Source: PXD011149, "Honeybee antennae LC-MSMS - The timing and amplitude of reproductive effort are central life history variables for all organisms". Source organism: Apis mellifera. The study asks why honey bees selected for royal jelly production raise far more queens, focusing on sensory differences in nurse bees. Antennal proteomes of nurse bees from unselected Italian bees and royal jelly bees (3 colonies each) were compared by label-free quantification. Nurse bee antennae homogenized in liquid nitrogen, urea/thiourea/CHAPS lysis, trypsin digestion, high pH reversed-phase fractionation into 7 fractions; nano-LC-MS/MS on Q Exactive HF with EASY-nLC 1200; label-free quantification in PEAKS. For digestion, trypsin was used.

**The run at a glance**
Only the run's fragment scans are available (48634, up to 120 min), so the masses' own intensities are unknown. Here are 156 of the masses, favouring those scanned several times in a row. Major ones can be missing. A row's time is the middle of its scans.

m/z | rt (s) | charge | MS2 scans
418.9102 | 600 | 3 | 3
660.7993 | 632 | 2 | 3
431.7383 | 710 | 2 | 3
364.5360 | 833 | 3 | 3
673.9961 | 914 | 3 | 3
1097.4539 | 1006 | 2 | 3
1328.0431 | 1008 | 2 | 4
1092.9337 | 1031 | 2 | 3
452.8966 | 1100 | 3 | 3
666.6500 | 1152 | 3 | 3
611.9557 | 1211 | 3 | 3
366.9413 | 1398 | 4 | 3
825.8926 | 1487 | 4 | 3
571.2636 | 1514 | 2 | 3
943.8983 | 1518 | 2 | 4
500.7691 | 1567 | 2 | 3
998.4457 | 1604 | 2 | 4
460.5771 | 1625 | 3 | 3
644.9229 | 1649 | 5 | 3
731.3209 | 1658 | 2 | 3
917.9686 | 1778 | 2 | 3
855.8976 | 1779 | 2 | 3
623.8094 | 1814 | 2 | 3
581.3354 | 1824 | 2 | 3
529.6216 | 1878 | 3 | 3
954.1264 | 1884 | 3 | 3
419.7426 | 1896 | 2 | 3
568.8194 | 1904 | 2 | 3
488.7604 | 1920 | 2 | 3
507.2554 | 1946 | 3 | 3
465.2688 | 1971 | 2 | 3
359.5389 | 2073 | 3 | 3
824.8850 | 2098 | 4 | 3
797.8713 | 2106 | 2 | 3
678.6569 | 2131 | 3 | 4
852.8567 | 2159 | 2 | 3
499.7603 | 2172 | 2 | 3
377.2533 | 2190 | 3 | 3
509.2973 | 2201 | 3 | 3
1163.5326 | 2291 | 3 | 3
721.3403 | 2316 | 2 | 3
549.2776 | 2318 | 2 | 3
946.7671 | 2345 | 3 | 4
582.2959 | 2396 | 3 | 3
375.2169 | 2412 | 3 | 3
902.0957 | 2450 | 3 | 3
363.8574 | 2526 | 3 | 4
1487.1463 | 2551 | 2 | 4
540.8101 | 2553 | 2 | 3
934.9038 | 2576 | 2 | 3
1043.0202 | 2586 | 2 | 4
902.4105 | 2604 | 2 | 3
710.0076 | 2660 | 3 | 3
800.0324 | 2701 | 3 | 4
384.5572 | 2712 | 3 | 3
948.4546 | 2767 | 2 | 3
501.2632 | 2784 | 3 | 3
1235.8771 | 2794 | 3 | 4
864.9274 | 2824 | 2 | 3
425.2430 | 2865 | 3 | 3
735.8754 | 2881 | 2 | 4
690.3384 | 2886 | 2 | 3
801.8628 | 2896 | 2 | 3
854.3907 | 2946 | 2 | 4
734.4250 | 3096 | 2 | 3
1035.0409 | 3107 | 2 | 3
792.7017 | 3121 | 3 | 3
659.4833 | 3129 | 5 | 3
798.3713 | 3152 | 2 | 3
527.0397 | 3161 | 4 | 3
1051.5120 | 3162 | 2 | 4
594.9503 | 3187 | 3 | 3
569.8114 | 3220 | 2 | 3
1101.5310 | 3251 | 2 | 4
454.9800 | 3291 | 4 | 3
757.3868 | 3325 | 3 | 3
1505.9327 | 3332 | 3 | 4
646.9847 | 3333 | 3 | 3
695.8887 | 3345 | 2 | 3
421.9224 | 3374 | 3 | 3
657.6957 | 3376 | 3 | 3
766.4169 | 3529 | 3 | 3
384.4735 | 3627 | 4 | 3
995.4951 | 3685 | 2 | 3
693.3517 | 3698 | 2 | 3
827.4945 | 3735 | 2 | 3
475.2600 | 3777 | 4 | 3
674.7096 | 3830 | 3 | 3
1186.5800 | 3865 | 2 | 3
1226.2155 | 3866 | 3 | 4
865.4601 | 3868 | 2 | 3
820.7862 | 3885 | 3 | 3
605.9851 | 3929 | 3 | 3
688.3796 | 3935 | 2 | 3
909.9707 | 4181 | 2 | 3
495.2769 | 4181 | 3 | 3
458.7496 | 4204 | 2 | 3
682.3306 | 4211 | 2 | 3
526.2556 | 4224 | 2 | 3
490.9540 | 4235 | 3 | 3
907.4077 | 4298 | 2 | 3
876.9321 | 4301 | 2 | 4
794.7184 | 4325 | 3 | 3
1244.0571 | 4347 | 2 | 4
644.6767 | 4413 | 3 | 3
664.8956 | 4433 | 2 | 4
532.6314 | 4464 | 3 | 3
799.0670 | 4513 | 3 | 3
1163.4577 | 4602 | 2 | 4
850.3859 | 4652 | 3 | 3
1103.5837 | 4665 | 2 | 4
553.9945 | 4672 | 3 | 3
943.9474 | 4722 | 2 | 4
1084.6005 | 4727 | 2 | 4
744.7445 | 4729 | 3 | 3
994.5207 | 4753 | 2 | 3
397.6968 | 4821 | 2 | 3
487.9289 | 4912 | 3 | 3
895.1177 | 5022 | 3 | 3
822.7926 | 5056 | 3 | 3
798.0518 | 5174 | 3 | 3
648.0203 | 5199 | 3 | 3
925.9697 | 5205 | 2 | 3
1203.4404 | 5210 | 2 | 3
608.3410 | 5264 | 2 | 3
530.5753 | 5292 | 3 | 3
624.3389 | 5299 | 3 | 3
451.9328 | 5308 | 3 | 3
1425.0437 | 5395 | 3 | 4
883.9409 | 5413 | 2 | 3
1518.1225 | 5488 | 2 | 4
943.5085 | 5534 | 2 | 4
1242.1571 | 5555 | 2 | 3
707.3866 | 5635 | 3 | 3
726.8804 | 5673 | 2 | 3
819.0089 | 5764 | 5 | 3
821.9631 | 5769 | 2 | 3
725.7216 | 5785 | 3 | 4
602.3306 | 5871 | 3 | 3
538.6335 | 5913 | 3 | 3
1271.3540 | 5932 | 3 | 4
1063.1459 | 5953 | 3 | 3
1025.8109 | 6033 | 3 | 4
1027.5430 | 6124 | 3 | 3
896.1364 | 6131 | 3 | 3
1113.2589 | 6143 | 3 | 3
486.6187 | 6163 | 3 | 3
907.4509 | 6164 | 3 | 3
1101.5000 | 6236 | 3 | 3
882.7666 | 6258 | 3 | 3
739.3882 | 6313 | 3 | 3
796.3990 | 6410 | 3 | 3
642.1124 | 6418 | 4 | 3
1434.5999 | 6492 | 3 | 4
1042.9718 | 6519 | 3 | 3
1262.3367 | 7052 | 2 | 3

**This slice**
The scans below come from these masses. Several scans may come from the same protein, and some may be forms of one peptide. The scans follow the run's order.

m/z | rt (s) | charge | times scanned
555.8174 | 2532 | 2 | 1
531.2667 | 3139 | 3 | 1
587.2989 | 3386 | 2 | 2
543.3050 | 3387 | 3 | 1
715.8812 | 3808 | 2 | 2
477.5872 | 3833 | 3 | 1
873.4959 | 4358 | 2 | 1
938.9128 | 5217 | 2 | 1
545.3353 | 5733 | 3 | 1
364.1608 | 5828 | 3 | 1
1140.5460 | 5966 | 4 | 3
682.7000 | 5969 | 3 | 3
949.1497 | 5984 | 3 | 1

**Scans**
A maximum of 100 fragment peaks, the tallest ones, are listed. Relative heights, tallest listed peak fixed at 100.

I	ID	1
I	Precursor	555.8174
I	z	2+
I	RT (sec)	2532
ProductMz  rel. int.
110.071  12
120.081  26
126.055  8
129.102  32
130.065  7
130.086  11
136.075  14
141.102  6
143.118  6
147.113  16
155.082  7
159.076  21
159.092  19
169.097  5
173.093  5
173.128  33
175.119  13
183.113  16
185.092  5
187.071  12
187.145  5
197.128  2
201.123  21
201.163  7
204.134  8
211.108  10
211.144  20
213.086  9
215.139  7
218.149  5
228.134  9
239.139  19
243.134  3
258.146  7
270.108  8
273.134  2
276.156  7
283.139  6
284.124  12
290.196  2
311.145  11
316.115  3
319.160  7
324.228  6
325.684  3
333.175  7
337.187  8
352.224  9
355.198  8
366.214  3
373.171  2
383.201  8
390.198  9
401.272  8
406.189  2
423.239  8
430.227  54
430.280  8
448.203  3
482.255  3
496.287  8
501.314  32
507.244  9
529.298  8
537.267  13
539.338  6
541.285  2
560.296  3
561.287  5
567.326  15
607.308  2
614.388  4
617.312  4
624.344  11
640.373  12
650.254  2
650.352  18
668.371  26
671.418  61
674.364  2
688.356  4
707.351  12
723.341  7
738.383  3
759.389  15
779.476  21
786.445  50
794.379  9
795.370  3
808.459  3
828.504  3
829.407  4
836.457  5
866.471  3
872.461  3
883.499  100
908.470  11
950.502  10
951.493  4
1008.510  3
Labelled peaks:
ion	m/z
y(1) +R	175.119
y(4) +ALA	430.280
y(5) +A	501.314
y(7) +GL	671.418
y(8) +D	786.445
y(9) +P	883.499
b(2) +LN	228.134
y(9)-NH3	866.471
b(2)-NH3	211.108
int. PDG	270.108
Possible peptides:
- LNPDGLAALAR (99%)
Likely also present: RPEIATPANWVPGEK/3 at m/z 555.63, with y(1) 147.113, y(2) 276.156, y(3) 333.175, b(3) 383.201, y(4) 430.227, b(4) 496.287, y(5) 529.298, b(5) 567.326, b(6) 668.371, b(8) 836.457, b(9) 950.502

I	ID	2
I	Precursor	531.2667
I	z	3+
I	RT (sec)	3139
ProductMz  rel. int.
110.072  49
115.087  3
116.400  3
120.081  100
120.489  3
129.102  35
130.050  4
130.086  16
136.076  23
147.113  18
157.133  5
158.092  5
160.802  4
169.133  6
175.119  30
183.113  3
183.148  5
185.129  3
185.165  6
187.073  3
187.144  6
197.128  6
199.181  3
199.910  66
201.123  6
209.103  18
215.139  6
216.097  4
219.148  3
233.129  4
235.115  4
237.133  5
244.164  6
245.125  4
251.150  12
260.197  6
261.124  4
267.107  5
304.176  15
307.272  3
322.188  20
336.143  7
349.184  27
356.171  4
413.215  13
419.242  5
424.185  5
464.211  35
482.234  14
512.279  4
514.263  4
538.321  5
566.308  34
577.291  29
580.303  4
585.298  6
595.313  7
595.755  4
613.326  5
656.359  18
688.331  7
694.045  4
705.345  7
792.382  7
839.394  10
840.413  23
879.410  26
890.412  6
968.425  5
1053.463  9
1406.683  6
Labelled peaks:
ion	m/z
y(1) +R	175.119
y(3) +SS	349.184
y(4) +D	464.211
y(5) +I	577.291
y(6) +Q	705.345
y(7) +S	792.382
y(8) +S	879.410
b(2) +HA	209.103
b(3) +L	322.188
b(4) +P	419.242
b(5) +F	566.308
y(1)-NH3	158.092
y(2)-NH3	245.125
y(6)-NH3	688.331
b(3)-H2O	304.176
int. AL-CO	157.133
int. AL	185.129
int. SQ	216.097
imm H	110.072
imm F	120.081
Possible peptides:
- HALPFFSSQIDSSR (99%)

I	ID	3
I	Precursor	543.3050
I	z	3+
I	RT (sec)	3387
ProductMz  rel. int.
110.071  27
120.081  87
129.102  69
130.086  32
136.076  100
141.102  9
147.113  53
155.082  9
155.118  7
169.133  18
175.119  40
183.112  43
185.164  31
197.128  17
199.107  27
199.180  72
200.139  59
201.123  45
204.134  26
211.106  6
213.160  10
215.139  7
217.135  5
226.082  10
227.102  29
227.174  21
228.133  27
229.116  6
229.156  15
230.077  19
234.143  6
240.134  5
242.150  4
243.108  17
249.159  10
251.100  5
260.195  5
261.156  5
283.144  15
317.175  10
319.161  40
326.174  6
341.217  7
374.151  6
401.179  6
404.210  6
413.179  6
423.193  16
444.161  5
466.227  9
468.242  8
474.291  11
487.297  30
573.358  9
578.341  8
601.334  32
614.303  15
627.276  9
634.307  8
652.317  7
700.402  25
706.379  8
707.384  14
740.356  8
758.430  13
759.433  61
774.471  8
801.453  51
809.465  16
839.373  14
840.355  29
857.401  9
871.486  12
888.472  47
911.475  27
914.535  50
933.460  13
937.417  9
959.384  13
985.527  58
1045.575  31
Labelled peaks:
ion	m/z
y(1) +R	175.119
y(4) +PSK	487.297
y(5) +N	601.334
y(6) +V	700.402
y(7) +T	801.453
y(8) +L	914.535
y(9) +M	1045.575
b(2) +NL	228.133
b(3) +I	341.217
b(2)-NH3	211.106
a(2)	200.139
Possible peptides:
- NLINQMLTVNPSKR (99%)
Likely also present: VPEWVDIVK/2 at m/z 542.81, with y(1) 147.113, b(2) 197.128, y(4) 474.291, y(5) 573.358, y(6) 759.433, y(7) 888.472, y(8) 985.527

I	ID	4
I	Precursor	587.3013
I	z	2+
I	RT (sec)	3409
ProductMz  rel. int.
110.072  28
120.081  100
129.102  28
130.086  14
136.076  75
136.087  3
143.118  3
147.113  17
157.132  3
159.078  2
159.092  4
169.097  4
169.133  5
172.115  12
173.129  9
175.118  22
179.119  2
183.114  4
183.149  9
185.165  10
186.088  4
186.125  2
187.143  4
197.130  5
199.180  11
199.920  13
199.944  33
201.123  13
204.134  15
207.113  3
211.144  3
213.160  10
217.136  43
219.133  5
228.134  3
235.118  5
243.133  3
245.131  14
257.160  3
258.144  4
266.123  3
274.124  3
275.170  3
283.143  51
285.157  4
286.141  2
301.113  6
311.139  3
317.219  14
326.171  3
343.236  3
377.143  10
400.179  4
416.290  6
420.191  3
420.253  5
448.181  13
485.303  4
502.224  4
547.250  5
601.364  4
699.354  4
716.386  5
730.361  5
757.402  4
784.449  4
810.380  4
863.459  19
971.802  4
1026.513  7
Labelled peaks:
ion	m/z
y(1) +K	147.113
y(2) +G	204.134
y(3) +L	317.219
y(4) +V	416.290
y(6) +NA	601.364
y(7) +D	716.386
y(8) +F	863.459
y(9) +Y	1026.513
b(2) +FY	311.139
y(1)-H2O	129.102
y(1)-NH3	130.086
y(2)-H2O	186.125
y(7)-NH3	699.354
a(2)	283.143
int. VL-CO	185.165
int. NA	186.088
int. VL	213.160
int. NAV	285.157
int. DNA	301.113
int. FDN	377.143
int. DNAV	400.179
int. FDNA	448.181
imm F	120.081
imm Y	136.076
Possible peptides:
- FYFDNAVLGK (99%)

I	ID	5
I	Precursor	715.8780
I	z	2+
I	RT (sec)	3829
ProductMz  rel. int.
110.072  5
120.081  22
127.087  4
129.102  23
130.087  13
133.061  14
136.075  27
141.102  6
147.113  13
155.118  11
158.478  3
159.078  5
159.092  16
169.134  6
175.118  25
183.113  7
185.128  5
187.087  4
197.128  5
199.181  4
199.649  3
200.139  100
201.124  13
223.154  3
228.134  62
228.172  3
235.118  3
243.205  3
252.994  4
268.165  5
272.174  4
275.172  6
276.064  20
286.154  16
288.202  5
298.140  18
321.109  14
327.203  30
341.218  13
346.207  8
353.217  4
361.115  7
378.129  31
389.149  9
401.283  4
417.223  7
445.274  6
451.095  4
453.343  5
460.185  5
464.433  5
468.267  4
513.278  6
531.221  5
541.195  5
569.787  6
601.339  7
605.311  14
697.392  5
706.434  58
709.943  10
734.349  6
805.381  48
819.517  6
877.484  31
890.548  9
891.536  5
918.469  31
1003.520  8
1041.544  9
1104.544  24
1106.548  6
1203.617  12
Labelled peaks:
ion	m/z
y(1) +K	147.113
y(2) +Q	275.172
y(3) +A	346.207
y(4) +V	445.274
y(5) +C[Carbamidomethyl]	605.311
y(6) +E	734.349
y(7) +A	805.381
y(8) +I	918.469
y(9) +W	1104.544
y(10) +V	1203.617
b(2) +NI	228.134
b(3) +V	327.203
b(4) +W	513.278
b(6) +IA	697.392
y(1)-H2O	129.102
y(1)-NH3	130.087
a(2)	200.139
int. IA	185.128
int. VW	286.154
int. AEC[Carbamidomethyl]	361.115
int. EC[Carbamidomethyl]V	389.149
int. AEC[Carbamidomethyl]V	460.185
imm W	159.092
Possible peptides:
- NIVWIAEC[Carbamidomethyl]VAQK (99%)

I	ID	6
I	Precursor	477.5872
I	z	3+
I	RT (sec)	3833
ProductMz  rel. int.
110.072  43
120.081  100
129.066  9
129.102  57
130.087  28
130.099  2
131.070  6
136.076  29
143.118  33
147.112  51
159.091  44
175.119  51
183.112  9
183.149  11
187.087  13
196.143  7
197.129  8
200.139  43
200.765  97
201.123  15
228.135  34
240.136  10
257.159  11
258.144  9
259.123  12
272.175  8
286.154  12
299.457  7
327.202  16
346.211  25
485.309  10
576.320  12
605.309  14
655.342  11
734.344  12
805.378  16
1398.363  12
The same neutral mass as scan 5, at another charge and at about the same time. The peaks in common include scan 5's b(2), b(3), y(1), y(3), y(5), y(6) and y(7).
Labelled peaks:
ion	m/z
y(1) +K	147.112
y(3) +AQ	346.211
y(5) +C[Carbamidomethyl]V	605.309
y(6) +E	734.344
y(7) +A	805.378
b(2) +NI	228.135
b(3) +V	327.202
y(1)-H2O	129.102
y(1)-NH3	130.087
y(2)-H2O	257.159
y(2)-NH3	258.144
a(2)	200.139
imm W	159.091
Possible peptides:
- NIVWIAEC[Carbamidomethyl]VAQK (99%)

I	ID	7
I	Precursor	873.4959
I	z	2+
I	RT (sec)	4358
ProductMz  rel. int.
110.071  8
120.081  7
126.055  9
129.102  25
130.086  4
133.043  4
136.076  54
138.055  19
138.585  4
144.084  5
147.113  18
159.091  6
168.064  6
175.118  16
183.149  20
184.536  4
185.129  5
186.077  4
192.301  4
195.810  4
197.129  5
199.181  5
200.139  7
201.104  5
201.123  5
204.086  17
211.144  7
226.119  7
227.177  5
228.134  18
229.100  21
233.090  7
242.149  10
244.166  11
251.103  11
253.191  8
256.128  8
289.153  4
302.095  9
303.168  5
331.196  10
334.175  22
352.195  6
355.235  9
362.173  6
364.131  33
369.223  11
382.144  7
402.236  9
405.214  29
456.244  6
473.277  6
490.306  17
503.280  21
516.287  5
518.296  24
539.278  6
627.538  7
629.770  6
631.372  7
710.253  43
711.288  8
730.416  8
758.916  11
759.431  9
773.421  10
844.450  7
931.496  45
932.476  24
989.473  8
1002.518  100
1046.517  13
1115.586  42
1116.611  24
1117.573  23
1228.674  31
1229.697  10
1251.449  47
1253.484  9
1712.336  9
Labelled peaks:
ion	m/z
y(1) +K	147.113
y(2) +P	244.166
y(3) +S	331.196
y(5) +AT	503.280
y(7) +NI	730.416
y(8) +N	844.450
y(9) +S	931.496
y(10) +A	1002.518
y(11) +L	1115.586
y(12) +L	1228.674
b(2) +AL	185.129
b(4) +YG	405.214
b(5) +L	518.296
b(6) +L	631.372
y(1)-H2O	129.102
y(1)-NH3	130.086
int. LYG	334.175
imm Y	136.076
Possible peptides:
- ALYGLLLASNNIATSPK (98%)

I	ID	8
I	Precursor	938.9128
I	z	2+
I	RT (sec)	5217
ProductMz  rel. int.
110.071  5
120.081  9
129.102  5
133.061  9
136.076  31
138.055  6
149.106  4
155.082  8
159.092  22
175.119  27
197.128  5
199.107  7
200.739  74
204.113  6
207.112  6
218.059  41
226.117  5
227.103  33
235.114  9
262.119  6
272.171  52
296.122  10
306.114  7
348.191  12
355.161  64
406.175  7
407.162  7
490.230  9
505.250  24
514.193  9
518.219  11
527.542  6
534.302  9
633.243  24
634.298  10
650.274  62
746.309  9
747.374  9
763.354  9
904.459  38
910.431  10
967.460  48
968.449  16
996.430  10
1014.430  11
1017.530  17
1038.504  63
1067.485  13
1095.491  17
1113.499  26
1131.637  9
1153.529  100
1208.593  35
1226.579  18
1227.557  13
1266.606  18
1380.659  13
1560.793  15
Labelled peaks:
ion	m/z
y(1) +R	175.119
y(4) +GLC[Carbamidomethyl]	505.250
y(5) +E	634.298
y(6) +L	747.374
y(7) +Y	910.431
y(8) +G	967.460
y(9) +A	1038.504
y(10) +D	1153.529
y(11) +I	1266.606
y(12) +N	1380.659
b(2) +GC[Carbamidomethyl]	218.059
int. FNID	490.230
imm F	120.081
imm Y	136.076
Possible peptides:
- GC[Carbamidomethyl]MFNIDAGYLEGLC[Carbamidomethyl]R as its M+1 isotope (99%)

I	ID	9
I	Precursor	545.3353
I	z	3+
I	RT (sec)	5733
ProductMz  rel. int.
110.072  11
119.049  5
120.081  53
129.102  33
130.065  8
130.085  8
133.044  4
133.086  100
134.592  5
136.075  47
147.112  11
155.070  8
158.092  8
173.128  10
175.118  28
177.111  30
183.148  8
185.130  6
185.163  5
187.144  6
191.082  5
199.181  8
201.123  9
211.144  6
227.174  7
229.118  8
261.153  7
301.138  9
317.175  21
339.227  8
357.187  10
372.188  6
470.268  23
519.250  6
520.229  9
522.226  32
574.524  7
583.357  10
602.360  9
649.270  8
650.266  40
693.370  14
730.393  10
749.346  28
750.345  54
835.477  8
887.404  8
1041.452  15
Labelled peaks: -
Possible peptides: unassigned

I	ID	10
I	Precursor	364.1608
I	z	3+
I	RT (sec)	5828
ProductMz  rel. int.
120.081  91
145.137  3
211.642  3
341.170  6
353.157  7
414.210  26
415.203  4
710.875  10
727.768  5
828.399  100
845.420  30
Labelled peaks:
ion	m/z
y(7)	828.399
Possible peptides:
- MMTEHDAQK (30%)
- another sequence or form (70%)

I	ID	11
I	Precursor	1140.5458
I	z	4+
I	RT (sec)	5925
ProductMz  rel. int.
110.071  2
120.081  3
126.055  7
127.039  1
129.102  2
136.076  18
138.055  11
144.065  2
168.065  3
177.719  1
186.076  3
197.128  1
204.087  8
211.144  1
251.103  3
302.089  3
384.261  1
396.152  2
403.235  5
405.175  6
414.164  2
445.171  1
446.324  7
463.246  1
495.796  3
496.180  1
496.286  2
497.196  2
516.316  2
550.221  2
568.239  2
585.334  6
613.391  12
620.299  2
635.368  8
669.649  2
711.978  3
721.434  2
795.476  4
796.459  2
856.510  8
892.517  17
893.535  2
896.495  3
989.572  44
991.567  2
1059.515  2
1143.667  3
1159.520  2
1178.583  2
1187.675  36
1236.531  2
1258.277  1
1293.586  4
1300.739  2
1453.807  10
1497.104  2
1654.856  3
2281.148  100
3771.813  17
Labelled peaks: -
Possible peptides: none found

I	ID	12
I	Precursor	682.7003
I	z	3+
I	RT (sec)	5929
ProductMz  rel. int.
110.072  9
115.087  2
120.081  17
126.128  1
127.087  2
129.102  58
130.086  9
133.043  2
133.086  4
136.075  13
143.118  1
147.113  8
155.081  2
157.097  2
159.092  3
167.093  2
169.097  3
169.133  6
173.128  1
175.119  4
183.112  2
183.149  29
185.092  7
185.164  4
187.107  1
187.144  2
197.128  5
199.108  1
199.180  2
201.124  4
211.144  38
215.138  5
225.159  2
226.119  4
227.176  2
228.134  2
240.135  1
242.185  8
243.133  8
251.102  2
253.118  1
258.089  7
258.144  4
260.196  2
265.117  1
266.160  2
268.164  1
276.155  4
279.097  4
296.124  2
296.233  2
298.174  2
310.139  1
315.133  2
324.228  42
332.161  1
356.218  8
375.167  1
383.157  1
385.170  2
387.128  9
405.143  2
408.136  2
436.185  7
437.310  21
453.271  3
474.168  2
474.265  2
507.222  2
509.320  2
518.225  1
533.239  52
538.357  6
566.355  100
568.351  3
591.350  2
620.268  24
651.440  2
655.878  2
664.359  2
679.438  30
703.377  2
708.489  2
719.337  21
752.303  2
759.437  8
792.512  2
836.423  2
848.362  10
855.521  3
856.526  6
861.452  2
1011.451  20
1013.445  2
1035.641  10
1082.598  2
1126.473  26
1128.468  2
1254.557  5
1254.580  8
Labelled peaks: -
Possible peptides: no reliable match

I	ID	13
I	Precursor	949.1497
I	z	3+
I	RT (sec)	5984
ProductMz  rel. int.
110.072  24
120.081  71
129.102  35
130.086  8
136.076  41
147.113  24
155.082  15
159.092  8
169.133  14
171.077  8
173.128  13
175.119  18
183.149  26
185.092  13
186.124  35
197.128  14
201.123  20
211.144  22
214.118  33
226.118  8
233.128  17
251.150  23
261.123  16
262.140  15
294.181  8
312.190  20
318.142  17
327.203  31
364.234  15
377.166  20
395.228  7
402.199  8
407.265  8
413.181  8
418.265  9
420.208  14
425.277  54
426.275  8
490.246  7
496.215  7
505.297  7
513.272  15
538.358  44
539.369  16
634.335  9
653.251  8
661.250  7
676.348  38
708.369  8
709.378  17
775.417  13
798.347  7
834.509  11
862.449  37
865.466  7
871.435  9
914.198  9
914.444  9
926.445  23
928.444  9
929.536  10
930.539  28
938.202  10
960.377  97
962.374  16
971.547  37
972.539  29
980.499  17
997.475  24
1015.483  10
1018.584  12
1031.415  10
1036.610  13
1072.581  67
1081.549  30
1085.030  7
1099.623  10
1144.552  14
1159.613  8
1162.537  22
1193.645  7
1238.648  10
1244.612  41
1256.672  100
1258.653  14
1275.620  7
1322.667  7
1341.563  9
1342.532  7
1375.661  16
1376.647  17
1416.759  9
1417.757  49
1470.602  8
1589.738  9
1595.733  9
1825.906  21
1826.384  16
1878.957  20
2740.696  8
Labelled peaks:
ion	m/z
y(1) +K	147.113
y(2) +D	262.140
y(3) +D	377.166
y(4) +I	490.246
y(6) +SV	676.348
y(7) +V	775.417
y(8) +S	862.449
y(10) +PL	1072.581
y(11) +S	1159.613
y(12) +P	1256.672
b(2) +LH	251.150
b(3) +L	364.234
b(7)	708.369
b(8) +Y	871.435
b(9) +G	928.444
b(10) +S	1015.483
b(11) +F	1162.537
b(12) +L	1275.620
b(15) +ANE	1589.738
y(1)-H2O	129.102
y(1)-NH3	130.086
y(12)-H2O	1238.648
b(10)-H2O	997.475
b(11)-H2O	1144.552
int. PSPL	395.228
imm H	110.072
imm F	120.081
imm Y	136.076
Possible peptides:
- LHLAGTDYGSFLANEPSPLSVSVIDDK (99%)

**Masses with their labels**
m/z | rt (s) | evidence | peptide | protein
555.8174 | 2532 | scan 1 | LNPDGLAALAR | V-type proton ATPase subunit (A0A7M7R3U8)
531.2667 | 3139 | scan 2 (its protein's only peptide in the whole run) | HALPFFSSQIDSSR | Apoptosis inhibitor 5 (A0A7M7RA62) (rests on one peptide)
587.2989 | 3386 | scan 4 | FYFDNAVLGK | Camkii
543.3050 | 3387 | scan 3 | NLINQMLTVNPSKR | Camkii
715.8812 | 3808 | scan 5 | NIVWIAEC[Carbamidomethyl]VAQK | V-type proton ATPase subunit (A0A7M7R3U8)
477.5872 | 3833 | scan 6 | NIVWIAEC[Carbamidomethyl]VAQK | V-type proton ATPase subunit (A0A7M7R3U8)
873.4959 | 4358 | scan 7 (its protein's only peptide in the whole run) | ALYGLLLASNNIATSPK | ER membrane protein complex subunit 2 (A0A7M7H509) (rests on one peptide)
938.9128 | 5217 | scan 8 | GC[Carbamidomethyl]MFNIDAGYLEGLC[Carbamidomethyl]R as its M+1 isotope | V-type proton ATPase subunit (A0A7M7R3U8)
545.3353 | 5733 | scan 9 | unlabelled | -
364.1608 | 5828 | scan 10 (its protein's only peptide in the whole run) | MMTEHDAQK (only a guess) | Leucine-rich repeat-containing protein DDB_G0290503 isoform X1 (A0A7M7L0H2), if the peptide is right (rests on one peptide)
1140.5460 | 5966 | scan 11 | unlabelled | -
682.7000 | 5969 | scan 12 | unlabelled | -
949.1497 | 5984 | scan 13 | LHLAGTDYGSFLANEPSPLSVSVIDDK | V-type proton ATPase subunit (A0A7M7R3U8)

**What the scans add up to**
- Scans 1, 5, 6, 8 and 13: 4 peptides of V-type proton ATPase subunit (409946, A0A7M7R3U8). These scans cover residues 3-18, 44-70, 244-254 and 325-336 of its 348 residues.
- Scans 3 and 4: 2 peptides of calcium/calmodulin-dependent protein kinase (Camkii, A0A7M7L8N7). These scans cover residues 247-260 and 557-566 of its 644 residues.